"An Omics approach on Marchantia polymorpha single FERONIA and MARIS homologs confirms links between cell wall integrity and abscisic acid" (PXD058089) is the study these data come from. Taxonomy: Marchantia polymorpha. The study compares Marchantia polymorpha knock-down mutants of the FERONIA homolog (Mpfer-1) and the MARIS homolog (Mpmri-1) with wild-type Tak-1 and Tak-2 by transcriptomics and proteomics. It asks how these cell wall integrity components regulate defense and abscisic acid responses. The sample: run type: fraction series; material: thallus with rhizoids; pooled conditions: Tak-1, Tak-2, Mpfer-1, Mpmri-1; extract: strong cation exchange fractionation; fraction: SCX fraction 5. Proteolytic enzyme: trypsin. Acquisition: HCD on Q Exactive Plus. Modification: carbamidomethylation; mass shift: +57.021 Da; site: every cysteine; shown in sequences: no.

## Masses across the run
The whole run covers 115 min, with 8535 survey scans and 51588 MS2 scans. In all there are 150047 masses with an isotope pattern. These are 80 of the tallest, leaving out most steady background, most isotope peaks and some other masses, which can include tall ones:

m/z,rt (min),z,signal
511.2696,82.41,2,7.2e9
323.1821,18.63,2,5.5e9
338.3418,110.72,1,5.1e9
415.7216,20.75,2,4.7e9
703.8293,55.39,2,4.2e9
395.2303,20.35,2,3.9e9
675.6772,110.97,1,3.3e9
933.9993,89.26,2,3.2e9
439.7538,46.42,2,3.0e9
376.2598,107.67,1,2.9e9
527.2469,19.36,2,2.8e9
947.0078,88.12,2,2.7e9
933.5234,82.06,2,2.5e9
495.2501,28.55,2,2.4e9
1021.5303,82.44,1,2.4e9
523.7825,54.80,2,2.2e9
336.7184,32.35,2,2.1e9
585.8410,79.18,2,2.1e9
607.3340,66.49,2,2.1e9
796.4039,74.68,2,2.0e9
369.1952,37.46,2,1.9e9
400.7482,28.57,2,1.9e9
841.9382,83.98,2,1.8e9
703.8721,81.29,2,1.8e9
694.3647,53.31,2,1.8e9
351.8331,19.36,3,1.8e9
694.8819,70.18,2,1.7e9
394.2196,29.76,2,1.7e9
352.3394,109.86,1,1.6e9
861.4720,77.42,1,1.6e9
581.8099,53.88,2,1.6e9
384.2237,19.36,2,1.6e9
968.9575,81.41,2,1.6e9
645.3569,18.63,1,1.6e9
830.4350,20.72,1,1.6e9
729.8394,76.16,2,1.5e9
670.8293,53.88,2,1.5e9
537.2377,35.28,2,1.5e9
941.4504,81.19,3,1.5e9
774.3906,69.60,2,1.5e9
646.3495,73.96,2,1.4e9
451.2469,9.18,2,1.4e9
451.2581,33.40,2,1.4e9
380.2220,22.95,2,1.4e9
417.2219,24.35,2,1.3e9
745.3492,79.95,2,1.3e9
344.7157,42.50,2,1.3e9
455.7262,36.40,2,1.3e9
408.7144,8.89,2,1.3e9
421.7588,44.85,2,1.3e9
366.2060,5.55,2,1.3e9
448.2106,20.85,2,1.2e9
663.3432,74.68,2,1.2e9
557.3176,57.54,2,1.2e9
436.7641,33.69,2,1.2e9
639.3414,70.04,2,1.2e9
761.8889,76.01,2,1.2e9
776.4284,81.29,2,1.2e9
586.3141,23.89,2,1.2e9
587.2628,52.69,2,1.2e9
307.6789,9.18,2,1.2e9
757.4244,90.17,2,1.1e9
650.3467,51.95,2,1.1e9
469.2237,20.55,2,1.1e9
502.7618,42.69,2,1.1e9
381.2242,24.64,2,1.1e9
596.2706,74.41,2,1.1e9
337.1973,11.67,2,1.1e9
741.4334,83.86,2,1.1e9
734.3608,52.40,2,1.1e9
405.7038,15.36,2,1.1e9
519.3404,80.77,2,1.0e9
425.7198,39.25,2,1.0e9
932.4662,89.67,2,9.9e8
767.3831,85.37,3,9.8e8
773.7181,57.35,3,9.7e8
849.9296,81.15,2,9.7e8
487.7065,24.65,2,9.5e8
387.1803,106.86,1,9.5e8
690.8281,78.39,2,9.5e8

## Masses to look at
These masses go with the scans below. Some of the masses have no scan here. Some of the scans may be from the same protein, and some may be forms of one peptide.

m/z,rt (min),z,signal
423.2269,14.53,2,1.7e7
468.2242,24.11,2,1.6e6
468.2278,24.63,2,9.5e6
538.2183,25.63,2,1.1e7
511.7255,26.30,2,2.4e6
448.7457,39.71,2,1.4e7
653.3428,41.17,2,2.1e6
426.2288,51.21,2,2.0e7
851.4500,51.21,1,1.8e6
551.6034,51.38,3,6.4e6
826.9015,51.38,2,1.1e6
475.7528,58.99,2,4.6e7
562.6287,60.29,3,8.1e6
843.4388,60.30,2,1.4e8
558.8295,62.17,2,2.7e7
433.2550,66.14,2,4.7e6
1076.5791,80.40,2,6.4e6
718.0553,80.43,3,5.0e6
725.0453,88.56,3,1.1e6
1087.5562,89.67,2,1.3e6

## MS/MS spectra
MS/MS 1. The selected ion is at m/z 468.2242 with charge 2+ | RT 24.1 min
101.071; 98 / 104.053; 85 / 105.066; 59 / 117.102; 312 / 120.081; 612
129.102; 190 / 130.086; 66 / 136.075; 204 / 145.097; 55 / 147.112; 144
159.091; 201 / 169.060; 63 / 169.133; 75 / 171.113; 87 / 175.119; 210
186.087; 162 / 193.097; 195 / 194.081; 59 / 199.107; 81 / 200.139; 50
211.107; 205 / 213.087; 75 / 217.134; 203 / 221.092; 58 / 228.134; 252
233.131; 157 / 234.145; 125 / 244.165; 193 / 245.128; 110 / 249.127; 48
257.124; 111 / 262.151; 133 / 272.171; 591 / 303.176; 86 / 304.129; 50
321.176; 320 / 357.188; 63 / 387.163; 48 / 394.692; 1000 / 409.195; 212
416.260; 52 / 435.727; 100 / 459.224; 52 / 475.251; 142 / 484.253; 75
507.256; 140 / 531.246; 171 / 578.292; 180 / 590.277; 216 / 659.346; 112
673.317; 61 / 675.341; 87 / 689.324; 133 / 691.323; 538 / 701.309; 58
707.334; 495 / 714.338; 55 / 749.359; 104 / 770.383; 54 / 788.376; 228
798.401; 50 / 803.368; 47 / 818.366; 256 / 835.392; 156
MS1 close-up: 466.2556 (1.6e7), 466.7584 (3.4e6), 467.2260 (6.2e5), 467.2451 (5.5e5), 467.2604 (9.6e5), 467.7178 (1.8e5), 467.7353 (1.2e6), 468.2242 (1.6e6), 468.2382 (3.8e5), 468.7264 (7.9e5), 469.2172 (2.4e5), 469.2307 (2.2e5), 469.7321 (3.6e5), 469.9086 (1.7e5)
Peptide: FPTDGSSPK
Confidence: fairly high
Marked peaks:
mz,ion
394.692,y8++
120.081,imm. F
691.323,y7+
788.376,y8+
590.277,y6+
217.134,a2+
244.165,y2+
129.102,y1-H2O+
147.112,y1+
475.251,y5+
245.128,b2+
130.086,y1-NH3+
673.317,y7-H2O+
459.224,precursor-H2O++

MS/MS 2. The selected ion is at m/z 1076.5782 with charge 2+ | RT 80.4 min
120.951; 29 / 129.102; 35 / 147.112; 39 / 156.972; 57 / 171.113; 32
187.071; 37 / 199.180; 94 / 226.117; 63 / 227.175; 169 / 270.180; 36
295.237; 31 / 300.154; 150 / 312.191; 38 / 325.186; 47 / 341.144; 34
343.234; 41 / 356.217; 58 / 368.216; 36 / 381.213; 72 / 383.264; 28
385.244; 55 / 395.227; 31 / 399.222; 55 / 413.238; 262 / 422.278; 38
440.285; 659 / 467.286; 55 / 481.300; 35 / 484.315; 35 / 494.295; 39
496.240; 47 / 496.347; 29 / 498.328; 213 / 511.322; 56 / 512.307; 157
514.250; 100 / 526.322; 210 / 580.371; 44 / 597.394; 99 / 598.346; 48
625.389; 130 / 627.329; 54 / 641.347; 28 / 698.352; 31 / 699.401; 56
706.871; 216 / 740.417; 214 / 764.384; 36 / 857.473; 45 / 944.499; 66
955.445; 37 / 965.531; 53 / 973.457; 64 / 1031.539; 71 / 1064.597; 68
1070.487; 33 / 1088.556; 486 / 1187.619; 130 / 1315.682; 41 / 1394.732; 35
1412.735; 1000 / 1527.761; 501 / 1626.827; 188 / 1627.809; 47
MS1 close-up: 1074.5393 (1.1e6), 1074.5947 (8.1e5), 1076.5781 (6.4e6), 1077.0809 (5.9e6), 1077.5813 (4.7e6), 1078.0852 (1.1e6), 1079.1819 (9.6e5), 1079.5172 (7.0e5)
Peptide: LLEGLVDPQVGSSSATSAPPVK
Confidence: high
Marked peaks:
mz,ion
1412.735,y15+
440.285,y4+
1527.761,y16+
1088.556,y12+
413.238,b4+
706.871,y15++
740.417,b7+
498.328,a5+
526.322,b5+
1626.827,y17+
227.175,b2+
300.154,internal LEG
1187.619,y13+
625.389,b6+
597.394,a6+
199.180,a2+
1031.539,y11+
1064.597,b10+
944.499,y10+
226.117,internal PQ
356.217,b3+
699.401,y7+
511.322,y5+
399.222,internal EGLV
385.244,a4+
965.531,b9+
325.186,internal PQV
857.473,y9+
343.234,y3+
1315.682,y14+
494.295,y5-NH3+
147.112,y1+
422.278,y4-H2O+
187.071,internal EG
270.180,internal GLV
764.384,y16++
1394.732,y15-H2O+
129.102,y1-H2O+
341.144,internal DPQ
171.113,internal GL
395.227,b4-H2O+
698.352,y15-NH3++

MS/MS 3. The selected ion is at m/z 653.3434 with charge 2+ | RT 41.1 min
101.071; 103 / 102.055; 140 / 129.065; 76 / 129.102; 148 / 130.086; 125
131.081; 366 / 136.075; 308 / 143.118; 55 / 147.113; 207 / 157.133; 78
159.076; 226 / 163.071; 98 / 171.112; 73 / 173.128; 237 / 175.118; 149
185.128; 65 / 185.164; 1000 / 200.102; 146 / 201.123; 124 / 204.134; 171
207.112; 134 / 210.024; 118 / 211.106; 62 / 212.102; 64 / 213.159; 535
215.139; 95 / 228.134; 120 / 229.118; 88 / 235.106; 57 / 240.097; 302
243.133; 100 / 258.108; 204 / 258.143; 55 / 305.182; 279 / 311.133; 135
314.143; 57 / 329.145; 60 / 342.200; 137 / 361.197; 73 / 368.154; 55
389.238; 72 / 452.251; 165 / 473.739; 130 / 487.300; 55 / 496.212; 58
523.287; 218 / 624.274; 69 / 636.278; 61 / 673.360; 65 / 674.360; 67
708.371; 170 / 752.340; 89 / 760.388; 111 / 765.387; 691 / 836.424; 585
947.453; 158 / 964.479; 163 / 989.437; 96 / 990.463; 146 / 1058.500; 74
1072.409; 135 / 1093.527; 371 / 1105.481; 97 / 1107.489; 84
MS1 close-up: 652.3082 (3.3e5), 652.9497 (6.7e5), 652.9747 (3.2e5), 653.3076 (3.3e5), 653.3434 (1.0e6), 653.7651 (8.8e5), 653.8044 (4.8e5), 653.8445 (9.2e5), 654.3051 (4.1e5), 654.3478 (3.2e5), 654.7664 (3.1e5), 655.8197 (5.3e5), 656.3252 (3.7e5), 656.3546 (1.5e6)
Peptide: LVEQAGGQAFTGK
Confidence: high
Marked peaks:
mz,ion
185.164,a2+
765.387,y8+
836.424,y9+
213.159,b2+
1093.527,y11+
131.081,internal TG-CO
240.097,internal EQ-H2O
305.182,y3+
159.076,internal TG
523.287,y5+
147.113,y1+
258.108,internal EQ
204.134,y2+
708.371,y7+
452.251,y4+
964.479,y10+
947.453,y10-NH3+
129.102,y1-H2O+
200.102,internal QA
102.055,imm. E
342.200,b3+
311.133,internal EQA-H2O
473.739,y10-H2O++
130.086,y1-NH3+
201.123,internal VE-CO
101.071,imm. Q
229.118,internal VE
129.065,internal AG
211.106,internal VE-H2O
329.145,internal EQA
314.143,internal QAGG

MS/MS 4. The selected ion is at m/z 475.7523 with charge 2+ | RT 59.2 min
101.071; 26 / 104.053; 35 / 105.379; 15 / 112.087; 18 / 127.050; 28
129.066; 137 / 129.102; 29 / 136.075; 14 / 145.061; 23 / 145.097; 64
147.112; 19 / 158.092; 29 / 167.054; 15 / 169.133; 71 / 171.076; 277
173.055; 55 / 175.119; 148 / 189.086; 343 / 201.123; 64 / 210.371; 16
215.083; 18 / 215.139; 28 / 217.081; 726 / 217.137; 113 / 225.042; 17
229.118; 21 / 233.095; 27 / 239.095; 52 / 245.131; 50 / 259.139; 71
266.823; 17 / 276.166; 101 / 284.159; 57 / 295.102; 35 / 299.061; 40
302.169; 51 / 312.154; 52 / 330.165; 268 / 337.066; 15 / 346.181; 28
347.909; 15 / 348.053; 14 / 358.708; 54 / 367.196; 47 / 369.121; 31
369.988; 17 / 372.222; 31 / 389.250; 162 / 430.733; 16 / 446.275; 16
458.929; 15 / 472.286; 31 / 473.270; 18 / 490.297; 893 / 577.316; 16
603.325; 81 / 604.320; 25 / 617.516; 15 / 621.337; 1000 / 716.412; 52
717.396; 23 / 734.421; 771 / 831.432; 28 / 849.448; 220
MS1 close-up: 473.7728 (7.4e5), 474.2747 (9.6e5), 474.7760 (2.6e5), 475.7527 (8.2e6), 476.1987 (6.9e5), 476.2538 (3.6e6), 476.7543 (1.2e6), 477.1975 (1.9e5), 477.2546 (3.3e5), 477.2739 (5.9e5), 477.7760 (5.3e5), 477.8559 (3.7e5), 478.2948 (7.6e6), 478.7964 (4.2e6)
Peptide: TDLMTLTR
Confidence: high
Marked peaks:
mz,ion
621.337,y5+
490.297,y4+
734.421,y6+
217.081,b2+
189.086,a2+
330.165,b3+
849.448,y7+
389.250,y3+
175.119,y1+
217.137,internal LM-CO
276.166,y2+
603.325,y5-H2O+
259.139,y2-NH3+
201.123,internal DL-CO
358.708,y6-H2O++
312.154,b3-H2O+
716.412,y6-H2O+
302.169,a3+
245.131,internal LM
104.053,imm. M
372.222,y3-NH3+
472.286,y4-H2O+
158.092,y1-NH3+
831.432,y7-H2O+
215.139,internal TL
346.181,internal LMT
233.095,internal MT
717.396,y6-NH3+
229.118,internal DL
473.270,y4-NH3+
215.083,internal MT-H2O
112.087,imm. R-NH3

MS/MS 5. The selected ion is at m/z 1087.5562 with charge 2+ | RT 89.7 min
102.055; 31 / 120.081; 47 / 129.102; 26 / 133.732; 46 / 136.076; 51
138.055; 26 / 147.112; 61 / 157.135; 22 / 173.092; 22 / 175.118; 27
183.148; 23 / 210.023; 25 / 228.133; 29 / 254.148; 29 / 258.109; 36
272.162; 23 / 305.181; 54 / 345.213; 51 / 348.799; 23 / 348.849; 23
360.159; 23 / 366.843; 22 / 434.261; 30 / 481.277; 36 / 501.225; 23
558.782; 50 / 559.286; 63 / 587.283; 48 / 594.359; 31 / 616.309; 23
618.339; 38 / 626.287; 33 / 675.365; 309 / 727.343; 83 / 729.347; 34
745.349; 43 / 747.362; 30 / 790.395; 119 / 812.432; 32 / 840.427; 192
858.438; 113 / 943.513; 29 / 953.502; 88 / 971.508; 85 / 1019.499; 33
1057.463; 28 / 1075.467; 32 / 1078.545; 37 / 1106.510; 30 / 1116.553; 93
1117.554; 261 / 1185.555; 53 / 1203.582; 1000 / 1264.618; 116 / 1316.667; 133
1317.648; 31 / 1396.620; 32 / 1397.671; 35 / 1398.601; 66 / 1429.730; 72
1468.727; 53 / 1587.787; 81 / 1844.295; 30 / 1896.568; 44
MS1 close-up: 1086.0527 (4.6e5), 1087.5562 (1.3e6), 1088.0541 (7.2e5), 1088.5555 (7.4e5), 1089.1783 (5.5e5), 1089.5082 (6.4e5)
Peptide: MDLGGLGTLIPSTQN(deam)GPSSSLK
Confidence: high
Marked peaks:
mz,ion
1203.582,y12+
675.365,y7+
840.427,b9-H2O+
1316.667,y13+
790.395,y8+
858.438,b9+
953.502,b10-H2O+
971.508,b10+
727.343,b8-H2O+
1429.730,y14+
559.286,a6+
147.112,y1+
1185.555,y12-H2O+
587.283,b6+
745.349,b8+
618.339,y6+
1078.545,precursor-H2O++
1019.499,y10+
626.287,b7-H2O+
434.261,y4+
228.133,internal LGG
254.148,internal LGT-H2O
129.102,y1-H2O+
272.162,internal LGT
360.159,b3+

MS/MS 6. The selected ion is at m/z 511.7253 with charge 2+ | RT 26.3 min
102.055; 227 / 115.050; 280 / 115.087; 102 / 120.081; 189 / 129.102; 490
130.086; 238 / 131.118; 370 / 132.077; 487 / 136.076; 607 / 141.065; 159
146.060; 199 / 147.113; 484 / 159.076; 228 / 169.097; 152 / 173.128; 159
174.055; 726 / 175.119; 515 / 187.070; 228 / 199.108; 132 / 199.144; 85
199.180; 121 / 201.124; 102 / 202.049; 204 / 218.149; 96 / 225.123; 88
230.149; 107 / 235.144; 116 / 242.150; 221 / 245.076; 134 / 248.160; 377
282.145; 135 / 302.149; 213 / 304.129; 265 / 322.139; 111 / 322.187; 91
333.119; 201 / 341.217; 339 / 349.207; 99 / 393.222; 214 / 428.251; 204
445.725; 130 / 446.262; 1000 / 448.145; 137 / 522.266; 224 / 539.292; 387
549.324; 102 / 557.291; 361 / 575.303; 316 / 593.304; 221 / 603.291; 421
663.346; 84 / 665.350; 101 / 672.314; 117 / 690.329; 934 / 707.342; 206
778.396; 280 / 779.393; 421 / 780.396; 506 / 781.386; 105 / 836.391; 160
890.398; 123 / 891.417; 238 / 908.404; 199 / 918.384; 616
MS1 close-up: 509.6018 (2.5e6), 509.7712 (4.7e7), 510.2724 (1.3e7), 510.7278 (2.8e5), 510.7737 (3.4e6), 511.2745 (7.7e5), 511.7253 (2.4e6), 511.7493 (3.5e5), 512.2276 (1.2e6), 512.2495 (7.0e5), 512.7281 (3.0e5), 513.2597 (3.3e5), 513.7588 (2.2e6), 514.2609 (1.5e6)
Peptide: NW(diox)DEPTTK
Confidence: fairly high
Marked peaks:
mz,ion
446.262,y4+
690.329,y6+
129.102,y1-H2O+
147.113,y1+
248.160,y2+
557.291,y5-H2O+
575.303,y5+
130.086,y1-NH3+
102.055,imm. E
428.251,y4-H2O+
333.119,b2+
908.404,y7+
448.145,b3+
672.314,y6-H2O+
230.149,y2-H2O+
349.207,y3+

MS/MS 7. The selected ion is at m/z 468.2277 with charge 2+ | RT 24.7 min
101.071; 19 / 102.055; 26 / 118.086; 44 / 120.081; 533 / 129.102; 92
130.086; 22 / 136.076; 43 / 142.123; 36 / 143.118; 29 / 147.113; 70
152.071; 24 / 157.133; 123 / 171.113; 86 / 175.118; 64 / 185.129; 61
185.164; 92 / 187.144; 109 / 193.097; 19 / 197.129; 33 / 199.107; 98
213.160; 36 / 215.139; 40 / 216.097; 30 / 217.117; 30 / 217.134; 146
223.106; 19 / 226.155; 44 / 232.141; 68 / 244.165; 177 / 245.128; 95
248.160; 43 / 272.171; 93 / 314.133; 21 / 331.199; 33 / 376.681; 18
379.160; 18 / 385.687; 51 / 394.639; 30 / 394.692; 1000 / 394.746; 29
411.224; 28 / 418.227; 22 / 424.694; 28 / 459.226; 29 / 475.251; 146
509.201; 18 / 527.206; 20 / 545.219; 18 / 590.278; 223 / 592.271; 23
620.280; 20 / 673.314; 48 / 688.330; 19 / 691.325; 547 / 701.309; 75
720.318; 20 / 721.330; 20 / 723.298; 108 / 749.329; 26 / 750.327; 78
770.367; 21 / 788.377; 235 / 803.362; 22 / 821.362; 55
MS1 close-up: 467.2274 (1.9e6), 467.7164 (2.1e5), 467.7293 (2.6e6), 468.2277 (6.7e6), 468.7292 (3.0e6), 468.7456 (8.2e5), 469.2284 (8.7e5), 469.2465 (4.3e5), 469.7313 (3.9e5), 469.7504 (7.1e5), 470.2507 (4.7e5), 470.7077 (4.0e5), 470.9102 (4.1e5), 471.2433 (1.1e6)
The same precursor as scan 1. The peaks in common include scan 1's b2+, y1+, y2+, y5+, y6+, y7+, y8+ and y8++.
Peptide: FPTDGSSPK
Confidence: high
Marked peaks:
mz,ion
394.692,y8++
691.325,y7+
120.081,imm. F
788.377,y8+
590.278,y6+
244.165,y2+
217.134,a2+
475.251,y5+
199.107,internal PT
245.128,b2+
129.102,y1-H2O+
171.113,internal PT-CO
147.113,y1+
385.687,y8-H2O++
673.314,y7-H2O+
226.155,y2-H2O+
331.199,y3+
459.226,precursor-H2O++
418.227,y4+
130.086,y1-NH3+
314.133,internal PTD
770.367,y8-H2O+
545.219,internal PTDGSS

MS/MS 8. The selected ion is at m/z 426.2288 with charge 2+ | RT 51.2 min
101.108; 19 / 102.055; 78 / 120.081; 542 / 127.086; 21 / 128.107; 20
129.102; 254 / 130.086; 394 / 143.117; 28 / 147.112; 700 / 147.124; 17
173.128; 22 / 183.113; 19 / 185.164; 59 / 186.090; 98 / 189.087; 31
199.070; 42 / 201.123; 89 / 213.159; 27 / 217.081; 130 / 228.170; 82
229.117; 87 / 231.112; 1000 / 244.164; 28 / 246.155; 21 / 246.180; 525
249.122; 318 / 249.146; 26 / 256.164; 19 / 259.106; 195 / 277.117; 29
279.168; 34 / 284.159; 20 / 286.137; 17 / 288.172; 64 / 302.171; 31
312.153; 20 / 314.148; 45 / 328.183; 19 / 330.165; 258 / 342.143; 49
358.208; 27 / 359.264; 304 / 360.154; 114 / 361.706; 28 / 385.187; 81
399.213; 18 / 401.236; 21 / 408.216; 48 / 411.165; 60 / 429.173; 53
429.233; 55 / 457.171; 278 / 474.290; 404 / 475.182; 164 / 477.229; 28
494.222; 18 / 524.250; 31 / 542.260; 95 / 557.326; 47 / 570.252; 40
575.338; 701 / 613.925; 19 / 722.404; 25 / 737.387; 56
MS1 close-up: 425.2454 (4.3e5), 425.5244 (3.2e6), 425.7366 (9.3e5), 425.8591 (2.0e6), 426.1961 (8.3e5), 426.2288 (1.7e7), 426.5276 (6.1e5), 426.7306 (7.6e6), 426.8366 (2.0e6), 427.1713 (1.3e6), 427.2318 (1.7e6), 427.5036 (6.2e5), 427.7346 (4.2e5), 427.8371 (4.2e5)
Peptide: EFTDIVK
Confidence: high
Marked peaks:
mz,ion
575.338,y5+
147.112,y1+
120.081,imm. F
246.180,y2+
474.290,y4+
130.086,y1-NH3+
249.122,a2+
359.264,y3+
330.165,internal TDI
129.102,y1-H2O+
259.106,b2-H2O+
475.182,b4-H2O+
217.081,internal TD
360.154,b3-H2O+
201.123,internal DI-CO
229.117,internal DI
228.170,y2-H2O+
102.055,a1+
288.172,y5++
185.164,internal IV-CO
429.233,internal TDIV
557.326,y5-H2O+
199.070,internal TD-H2O
279.168,y5-H2O++
189.087,internal TD-CO
277.117,b2+
477.229,internal FTDI
361.706,y6++
213.159,internal IV
722.404,y6+
312.153,internal TDI-H2O
101.108,imm. K
328.183,internal DIV

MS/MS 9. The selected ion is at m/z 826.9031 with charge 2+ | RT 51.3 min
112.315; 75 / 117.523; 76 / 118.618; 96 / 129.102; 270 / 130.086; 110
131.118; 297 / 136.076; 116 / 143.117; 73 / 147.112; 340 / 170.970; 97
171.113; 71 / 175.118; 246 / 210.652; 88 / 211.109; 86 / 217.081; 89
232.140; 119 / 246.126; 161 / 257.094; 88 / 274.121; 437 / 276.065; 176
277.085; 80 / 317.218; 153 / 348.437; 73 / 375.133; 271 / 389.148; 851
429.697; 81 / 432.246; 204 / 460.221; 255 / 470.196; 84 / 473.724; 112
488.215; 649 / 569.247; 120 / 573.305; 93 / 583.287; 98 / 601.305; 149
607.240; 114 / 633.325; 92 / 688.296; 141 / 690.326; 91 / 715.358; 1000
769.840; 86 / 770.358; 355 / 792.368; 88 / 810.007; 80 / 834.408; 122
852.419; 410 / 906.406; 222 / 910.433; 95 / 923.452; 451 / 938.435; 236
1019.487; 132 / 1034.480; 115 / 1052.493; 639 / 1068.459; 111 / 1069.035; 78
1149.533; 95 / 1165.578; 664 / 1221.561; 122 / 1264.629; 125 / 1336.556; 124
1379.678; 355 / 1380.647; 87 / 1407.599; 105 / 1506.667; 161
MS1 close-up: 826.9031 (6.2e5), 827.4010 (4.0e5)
Peptide: LCDVIEAHPADDAVK
Confidence: high
Marked peaks:
mz,ion
715.358,y7+
389.148,b3+
1165.578,y11+
488.215,b4+
1052.493,y10+
923.452,y9+
274.121,b2+
852.419,y8+
770.358,y14++
1379.678,y13+
147.112,y1+
375.133,internal CDV
129.102,y1-H2O+
460.221,a4+
938.435,b8+
432.246,y4+
276.065,internal CD
246.126,a2+
1506.667,b14+
317.218,y3+
601.305,b5+
1264.629,y12+
1221.561,b11+
834.408,y8-H2O+
1034.480,y10-H2O+
130.086,y1-NH3+
1407.599,b13+
583.287,y11++
573.305,a5+
143.117,internal AV-CO
171.113,internal AV

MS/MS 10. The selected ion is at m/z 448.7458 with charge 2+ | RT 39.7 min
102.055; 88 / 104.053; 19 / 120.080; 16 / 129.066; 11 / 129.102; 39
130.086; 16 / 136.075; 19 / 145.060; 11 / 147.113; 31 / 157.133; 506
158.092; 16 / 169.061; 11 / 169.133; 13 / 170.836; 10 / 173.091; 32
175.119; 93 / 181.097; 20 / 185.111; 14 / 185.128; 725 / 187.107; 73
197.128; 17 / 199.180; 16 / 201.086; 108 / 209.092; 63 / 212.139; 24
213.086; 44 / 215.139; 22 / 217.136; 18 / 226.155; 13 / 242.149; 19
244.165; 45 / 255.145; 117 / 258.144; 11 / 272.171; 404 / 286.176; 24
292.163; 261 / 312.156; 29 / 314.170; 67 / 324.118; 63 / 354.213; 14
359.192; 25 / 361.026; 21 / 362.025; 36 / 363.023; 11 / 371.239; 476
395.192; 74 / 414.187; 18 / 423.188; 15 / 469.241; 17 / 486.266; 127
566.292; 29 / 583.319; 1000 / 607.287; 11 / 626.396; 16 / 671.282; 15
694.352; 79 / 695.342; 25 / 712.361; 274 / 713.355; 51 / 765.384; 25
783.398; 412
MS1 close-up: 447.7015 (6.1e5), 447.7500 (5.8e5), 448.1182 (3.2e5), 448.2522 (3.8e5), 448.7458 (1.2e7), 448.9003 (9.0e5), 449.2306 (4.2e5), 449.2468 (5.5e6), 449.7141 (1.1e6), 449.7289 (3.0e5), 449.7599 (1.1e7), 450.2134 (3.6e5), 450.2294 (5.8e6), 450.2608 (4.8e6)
Peptide: IAEPDVPR
Confidence: high
Marked peaks:
mz,ion
583.319,y5+
185.128,b2+
157.133,a2+
371.239,y3+
783.398,y7+
272.171,y2+
712.361,y6+
292.163,y5++
486.266,y4+
255.145,y2-NH3+
201.086,internal AE
175.119,y1+
102.055,imm. E
694.352,y6-H2O+
314.170,b3+
213.086,internal PD
173.091,internal AE-CO
312.156,internal PDV
566.292,y5-NH3+
765.384,y7-H2O+
286.176,a3+
197.128,internal VP
469.241,y4-NH3+
158.092,y1-NH3+
354.213,y3-NH3+
169.133,internal VP-CO

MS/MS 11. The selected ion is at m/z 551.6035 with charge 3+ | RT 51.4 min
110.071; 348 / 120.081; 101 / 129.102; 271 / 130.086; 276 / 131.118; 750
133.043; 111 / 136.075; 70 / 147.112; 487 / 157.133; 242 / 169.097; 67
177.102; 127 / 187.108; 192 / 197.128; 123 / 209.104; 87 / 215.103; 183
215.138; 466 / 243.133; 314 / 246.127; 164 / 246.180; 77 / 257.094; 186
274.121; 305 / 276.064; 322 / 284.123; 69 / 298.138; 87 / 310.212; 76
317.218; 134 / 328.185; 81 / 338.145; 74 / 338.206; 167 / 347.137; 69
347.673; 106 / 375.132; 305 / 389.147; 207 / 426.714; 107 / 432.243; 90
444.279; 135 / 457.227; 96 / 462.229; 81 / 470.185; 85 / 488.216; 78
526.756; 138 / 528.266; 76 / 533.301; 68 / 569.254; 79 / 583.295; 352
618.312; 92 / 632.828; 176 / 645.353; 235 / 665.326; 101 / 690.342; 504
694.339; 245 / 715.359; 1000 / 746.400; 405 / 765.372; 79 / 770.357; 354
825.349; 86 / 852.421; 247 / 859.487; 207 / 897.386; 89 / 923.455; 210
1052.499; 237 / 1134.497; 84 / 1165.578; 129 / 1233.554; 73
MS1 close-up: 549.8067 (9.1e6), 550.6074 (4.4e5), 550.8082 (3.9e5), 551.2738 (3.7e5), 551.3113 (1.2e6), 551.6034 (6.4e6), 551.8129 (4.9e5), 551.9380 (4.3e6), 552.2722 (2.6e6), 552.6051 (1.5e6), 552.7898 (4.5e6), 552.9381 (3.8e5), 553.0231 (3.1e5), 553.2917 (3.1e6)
The same neutral mass as scan 9, in a different charge state and at about the same time. Shared peaks include scan 9's y4+, y7+, y8+, y9+, y10+, y11+, y11++ and y14++.
Peptide: LCDVIEAHPADDAVK
Confidence: high
Marked peaks:
mz,ion
715.359,y7+
690.342,y13++
147.112,y1+
770.357,y14++
583.295,y11++
110.071,imm. H
276.064,internal CD
274.121,b2+
375.132,internal CDV
130.086,y1-NH3+
129.102,y1-H2O+
852.421,y8+
1052.499,y10+
923.455,y9+
389.147,b3+
187.108,internal DV-CO
215.103,internal DV
632.828,y12++
246.127,a2+
526.756,y10++
317.218,y3+
1165.578,y11+
133.043,imm. C(cam)
426.714,y8++
457.227,internal DVIE
618.312,y6+
432.243,y4+
209.104,internal AH
470.185,internal PADDA
328.185,internal DVI
462.229,y9++
569.254,internal PADDAV
488.216,b4+
246.180,y2+
338.145,internal EAH
284.123,internal PAD
169.097,internal PA
Another precursor seems to contribute: ELLTSNPSLK (2+), giving b2+ 243.133, y4+ 444.279, y6+ 645.353, y7+ 746.400, y8+ 859.487

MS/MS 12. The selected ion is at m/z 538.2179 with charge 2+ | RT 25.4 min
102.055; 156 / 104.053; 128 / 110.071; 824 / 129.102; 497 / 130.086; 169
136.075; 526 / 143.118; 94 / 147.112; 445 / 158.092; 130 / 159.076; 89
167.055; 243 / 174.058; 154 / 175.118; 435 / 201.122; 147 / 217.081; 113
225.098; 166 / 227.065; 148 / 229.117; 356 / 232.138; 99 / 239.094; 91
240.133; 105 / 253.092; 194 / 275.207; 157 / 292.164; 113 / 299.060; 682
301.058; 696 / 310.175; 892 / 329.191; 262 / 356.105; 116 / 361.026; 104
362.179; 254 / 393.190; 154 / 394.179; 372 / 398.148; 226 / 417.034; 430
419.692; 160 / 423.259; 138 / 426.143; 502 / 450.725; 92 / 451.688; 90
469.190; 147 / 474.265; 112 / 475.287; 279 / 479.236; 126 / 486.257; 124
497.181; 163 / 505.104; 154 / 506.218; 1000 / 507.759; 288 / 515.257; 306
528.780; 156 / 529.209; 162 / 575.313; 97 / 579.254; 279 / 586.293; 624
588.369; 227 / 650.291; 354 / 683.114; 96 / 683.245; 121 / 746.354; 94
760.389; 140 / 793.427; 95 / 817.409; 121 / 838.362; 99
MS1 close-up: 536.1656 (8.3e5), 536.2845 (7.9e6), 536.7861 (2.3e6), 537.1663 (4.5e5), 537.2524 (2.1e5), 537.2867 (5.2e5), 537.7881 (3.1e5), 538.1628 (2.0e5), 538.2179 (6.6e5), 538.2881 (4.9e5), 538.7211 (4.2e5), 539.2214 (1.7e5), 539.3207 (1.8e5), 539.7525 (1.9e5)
Peptide: (ac)-MDHAADAM(ox)R
Confidence: high
Marked peaks:
mz,ion
506.218,precursor-CH4SO++
110.071,imm. H
586.293,y6-CH4SO+
426.143,b3+
175.118,y1+
394.179,y7++
650.291,y6+
515.257,y5-CH4SO+
579.254,y5+
329.191,y3-CH4SO+
362.179,y7-CH4SO++
398.148,a3+
497.181,b4+
529.209,precursor-H2O++
419.692,y8-CH4SO++
393.190,y3+
174.058,b1+
158.092,y1-NH3+
104.053,imm. M
683.245,b6+
451.688,y8++

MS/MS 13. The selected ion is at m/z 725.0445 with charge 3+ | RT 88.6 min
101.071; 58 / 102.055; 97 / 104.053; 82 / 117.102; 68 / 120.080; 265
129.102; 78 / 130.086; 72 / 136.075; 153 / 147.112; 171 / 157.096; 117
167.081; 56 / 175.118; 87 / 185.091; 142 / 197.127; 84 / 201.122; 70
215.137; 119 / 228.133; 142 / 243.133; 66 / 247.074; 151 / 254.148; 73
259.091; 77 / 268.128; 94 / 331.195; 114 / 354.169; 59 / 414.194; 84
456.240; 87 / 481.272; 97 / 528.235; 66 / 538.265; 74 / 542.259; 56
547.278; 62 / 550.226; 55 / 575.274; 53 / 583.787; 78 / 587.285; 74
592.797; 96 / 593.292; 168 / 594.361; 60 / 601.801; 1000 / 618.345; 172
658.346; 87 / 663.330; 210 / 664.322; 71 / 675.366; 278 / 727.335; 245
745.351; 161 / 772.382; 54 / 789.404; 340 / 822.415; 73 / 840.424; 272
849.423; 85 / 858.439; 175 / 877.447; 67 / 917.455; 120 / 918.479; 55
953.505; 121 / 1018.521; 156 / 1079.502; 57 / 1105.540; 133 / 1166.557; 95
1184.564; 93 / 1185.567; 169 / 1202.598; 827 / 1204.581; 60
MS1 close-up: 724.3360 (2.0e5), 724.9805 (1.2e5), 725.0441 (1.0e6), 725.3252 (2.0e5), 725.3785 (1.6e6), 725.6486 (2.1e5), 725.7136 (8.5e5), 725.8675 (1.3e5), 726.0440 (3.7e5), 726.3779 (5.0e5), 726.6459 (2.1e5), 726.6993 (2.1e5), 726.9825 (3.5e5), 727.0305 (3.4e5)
Against scan 5, this peptide measures about 0.99 Da lighter. Recurring here: scan 5's b6+, b8+, b9+, y1+, y6+ and y7+. Moved by the same mass: that scan's y8+ to 789.404, y10+ to 1018.521, y12+ to 1202.598.
Peptide: MDLGGLGTLIPSTQNGPSSSLK
Confidence: high
Marked peaks:
mz,ion
601.801,y12++
1202.598,y12+
789.404,y8+
675.366,y7+
840.424,b9-H2O+
727.335,b8-H2O+
858.439,b9+
618.345,y6+
147.112,y1+
1185.567,y12-NH3+
593.292,y12-NH3++
745.351,b8+
1018.521,y10+
247.074,b2+
228.133,internal LGG
185.091,internal PS
1105.540,y11+
953.505,b10-H2O+
917.455,y9+
215.137,internal TL
157.096,internal PS-CO
592.797,y12-H2O++
658.346,y13++
197.127,internal TL-H2O
414.194,internal PSTQ
104.053,imm. M
129.102,y1-H2O+
587.285,b6+
130.086,y1-NH3+
201.122,internal SL
101.071,imm. Q
167.081,internal PS-H2O
772.382,y8-NH3+

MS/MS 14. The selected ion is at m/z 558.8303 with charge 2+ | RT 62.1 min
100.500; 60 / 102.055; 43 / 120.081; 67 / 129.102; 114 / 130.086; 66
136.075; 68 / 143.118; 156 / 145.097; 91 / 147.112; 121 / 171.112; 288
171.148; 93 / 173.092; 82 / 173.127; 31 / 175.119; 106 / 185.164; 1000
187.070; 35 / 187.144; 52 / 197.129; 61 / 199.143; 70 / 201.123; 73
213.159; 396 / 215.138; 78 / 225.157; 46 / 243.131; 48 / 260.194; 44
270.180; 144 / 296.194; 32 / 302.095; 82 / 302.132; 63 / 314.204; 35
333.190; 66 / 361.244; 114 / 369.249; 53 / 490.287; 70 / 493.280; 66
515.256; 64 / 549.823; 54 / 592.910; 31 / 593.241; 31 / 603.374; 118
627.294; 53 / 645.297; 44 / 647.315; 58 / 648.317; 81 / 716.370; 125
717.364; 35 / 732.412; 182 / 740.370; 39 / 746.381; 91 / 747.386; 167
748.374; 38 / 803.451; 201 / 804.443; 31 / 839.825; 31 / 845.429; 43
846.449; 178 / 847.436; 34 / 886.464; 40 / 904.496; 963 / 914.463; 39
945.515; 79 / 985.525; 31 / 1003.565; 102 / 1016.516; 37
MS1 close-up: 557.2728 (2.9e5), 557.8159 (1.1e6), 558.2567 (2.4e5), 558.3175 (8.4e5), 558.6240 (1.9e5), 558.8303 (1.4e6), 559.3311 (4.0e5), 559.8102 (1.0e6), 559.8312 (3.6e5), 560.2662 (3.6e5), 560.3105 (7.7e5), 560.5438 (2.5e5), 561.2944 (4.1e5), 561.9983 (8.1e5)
Peptide: IVTAEIETLK
Confidence: high
Marked peaks:
mz,ion
185.164,a2+
904.496,y8+
213.159,b2+
803.451,y7+
732.412,y6+
147.112,y1+
603.374,y5+
129.102,y1-H2O+
361.244,y3+
1003.565,y9+
145.097,internal TA-CO
173.092,internal TA
215.138,internal TL
201.123,internal VT
490.287,y4+
493.280,y9-H2O++
130.086,y1-NH3+
302.132,internal TAE
197.129,internal TL-H2O
549.823,precursor-H2O++
187.144,internal TL-CO
243.131,internal EI
260.194,y2+
102.055,imm. E
314.204,b3+
296.194,b3-H2O+
173.127,internal VT-CO

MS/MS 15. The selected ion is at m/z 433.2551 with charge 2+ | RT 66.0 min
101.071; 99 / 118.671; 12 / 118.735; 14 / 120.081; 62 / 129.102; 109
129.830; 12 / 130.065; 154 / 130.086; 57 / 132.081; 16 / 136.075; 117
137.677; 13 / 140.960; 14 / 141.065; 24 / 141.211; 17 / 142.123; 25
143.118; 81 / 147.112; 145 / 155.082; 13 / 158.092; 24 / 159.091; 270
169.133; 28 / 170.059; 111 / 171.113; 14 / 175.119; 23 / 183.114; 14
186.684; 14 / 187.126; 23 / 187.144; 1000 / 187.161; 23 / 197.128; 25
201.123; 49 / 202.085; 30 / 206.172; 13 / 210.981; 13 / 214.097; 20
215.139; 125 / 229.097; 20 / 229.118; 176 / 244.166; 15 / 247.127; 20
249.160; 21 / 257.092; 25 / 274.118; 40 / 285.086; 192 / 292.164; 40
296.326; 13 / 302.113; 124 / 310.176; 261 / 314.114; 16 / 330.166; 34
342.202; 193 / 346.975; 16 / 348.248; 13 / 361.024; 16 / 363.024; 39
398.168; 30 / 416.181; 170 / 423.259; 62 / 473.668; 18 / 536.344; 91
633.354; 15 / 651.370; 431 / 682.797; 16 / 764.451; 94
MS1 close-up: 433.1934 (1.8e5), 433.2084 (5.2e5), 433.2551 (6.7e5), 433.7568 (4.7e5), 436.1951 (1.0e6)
Peptide: TLDLLYK
Confidence: high
Marked peaks:
mz,ion
187.144,a2+
651.370,y5+
310.176,y2+
342.202,internal LDL
229.118,internal LD
147.112,y1+
215.139,b2+
136.075,imm. Y
129.102,y1-H2O+
764.451,y6+
536.344,y4+
423.259,y3+
130.086,y1-NH3+
201.123,internal LD-CO
292.164,y2-H2O+
330.166,b3+
197.128,b2-H2O+
633.354,y5-H2O+

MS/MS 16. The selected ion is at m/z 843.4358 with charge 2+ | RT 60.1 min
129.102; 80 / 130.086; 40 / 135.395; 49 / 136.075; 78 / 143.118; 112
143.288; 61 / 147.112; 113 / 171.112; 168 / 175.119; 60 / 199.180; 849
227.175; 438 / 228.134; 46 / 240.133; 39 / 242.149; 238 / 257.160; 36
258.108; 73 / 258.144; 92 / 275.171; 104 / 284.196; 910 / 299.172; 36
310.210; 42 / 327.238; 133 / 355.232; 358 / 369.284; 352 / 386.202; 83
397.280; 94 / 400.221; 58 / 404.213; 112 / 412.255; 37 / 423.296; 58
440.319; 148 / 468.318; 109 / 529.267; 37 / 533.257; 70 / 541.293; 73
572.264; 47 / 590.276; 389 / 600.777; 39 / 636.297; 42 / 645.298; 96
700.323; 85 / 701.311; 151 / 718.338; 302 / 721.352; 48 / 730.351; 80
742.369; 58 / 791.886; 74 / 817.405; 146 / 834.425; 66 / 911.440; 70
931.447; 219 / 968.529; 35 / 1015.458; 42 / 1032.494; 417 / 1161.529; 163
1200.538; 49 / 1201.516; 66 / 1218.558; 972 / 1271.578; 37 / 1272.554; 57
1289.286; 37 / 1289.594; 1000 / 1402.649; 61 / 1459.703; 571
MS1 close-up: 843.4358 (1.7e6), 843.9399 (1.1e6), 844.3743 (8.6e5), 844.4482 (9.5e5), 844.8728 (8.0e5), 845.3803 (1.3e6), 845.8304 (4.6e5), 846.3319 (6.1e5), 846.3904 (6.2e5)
Peptide: LIGLAGETNVQGEEQK
Confidence: high
Marked peaks:
mz,ion
1289.594,y12+
1218.558,y11+
284.196,b3+
199.180,a2+
1459.703,y14+
227.175,b2+
1032.494,y9+
590.276,y5+
355.232,internal IGLA
369.284,a4+
718.338,y6+
242.149,internal GLA
931.447,y8+
171.112,internal IG
1161.529,y10+
701.311,y6-NH3+
440.319,a5+
817.405,y7+
147.112,y1+
404.213,y3+
143.118,internal IG-CO
468.318,b5+
275.171,y2+
645.298,y12++
397.280,b4+
258.144,y2-NH3+
700.323,y6-H2O+
386.202,y3-H2O+
730.351,y14++
129.102,y1-H2O+
258.108,internal EQ
533.257,y4+
834.425,precursor-H2O++
1200.538,y11-H2O+
721.352,y14-H2O++
572.264,y5-H2O+
228.134,internal VQ
636.297,y12-H2O++
1015.458,y9-NH3+
130.086,y1-NH3+
600.777,y11-H2O++
1271.578,y12-H2O+
299.172,internal GLAG
257.160,y2-H2O+
968.529,b10+

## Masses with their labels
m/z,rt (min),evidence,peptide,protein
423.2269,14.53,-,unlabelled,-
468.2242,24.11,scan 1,FPTDGSSPK,"Fructose-1,6-bisphosphatase, cytosolic (A0A176WS00)"
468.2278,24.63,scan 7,FPTDGSSPK,"Fructose-1,6-bisphosphatase, cytosolic (A0A176WS00)"
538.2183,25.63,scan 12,(ac)-MDHAADAM(ox)R,"Fructose-1,6-bisphosphatase, cytosolic (A0A176WS00)"
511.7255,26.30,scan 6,NW(diox)DEPTTK,"Fructose-1,6-bisphosphatase, cytosolic (A0A176WS00)"
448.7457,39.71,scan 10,IAEPDVPR,Clathrin/coatomer adaptor adaptin-like N-terminal domain-containing protein (A0AAF6B8C6)
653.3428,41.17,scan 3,LVEQAGGQAFTGK,"Fructose-1,6-bisphosphatase, cytosolic (A0A176WS00)"
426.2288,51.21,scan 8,EFTDIVK,Clathrin/coatomer adaptor adaptin-like N-terminal domain-containing protein (A0AAF6B8C6)
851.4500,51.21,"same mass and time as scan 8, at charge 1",EFTDIVK,Clathrin/coatomer adaptor adaptin-like N-terminal domain-containing protein (A0AAF6B8C6)
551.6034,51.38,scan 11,LCDVIEAHPADDAVK,Clathrin/coatomer adaptor adaptin-like N-terminal domain-containing protein (A0AAF6B8C6)
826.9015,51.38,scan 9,LCDVIEAHPADDAVK,Clathrin/coatomer adaptor adaptin-like N-terminal domain-containing protein (A0AAF6B8C6)
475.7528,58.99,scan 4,TDLMTLTR,"Fructose-1,6-bisphosphatase, cytosolic (A0A176WS00)"
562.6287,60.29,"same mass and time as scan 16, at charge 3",LIGLAGETNVQGEEQK,"Fructose-1,6-bisphosphatase, cytosolic (A0A176WS00)"
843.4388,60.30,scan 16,LIGLAGETNVQGEEQK,"Fructose-1,6-bisphosphatase, cytosolic (A0A176WS00)"
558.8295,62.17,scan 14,IVTAEIETLK,Clathrin/coatomer adaptor adaptin-like N-terminal domain-containing protein (A0AAF6B8C6)
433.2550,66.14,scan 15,TLDLLYK,Clathrin/coatomer adaptor adaptin-like N-terminal domain-containing protein (A0AAF6B8C6)
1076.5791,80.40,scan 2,LLEGLVDPQVGSSSATSAPPVK,Clathrin/coatomer adaptor adaptin-like N-terminal domain-containing protein (A0AAF6B8C6)
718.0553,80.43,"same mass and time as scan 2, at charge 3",LLEGLVDPQVGSSSATSAPPVK,Clathrin/coatomer adaptor adaptin-like N-terminal domain-containing protein (A0AAF6B8C6)
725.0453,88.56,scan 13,MDLGGLGTLIPSTQNGPSSSLK,Clathrin/coatomer adaptor adaptin-like N-terminal domain-containing protein (A0AAF6B8C6)
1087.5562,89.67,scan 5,MDLGGLGTLIPSTQN(deam)GPSSSLK,Clathrin/coatomer adaptor adaptin-like N-terminal domain-containing protein (A0AAF6B8C6)

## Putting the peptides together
- Scans 1, 3, 4, 6, 7, 12 and 16: 6 peptides of Fructose-1,6-bisphosphatase, cytosolic (AXG93_4491s1030, A0A176WS00). These scans cover residues 1-17, 59-74, 221-228, 235-243 and 290-302 of its 338 residues.
- Scans 2, 5, 8, 9, 10, 11, 13, 14 and 15: 7 peptides of Clathrin/coatomer adaptor adaptin-like N-terminal domain-containing protein (Mp_4g10170, A0AAF6B8C6). These scans cover residues 12-18, 32-41, 44-51, 370-376, 514-528, 632-653 and 877-898 of its 991 residues.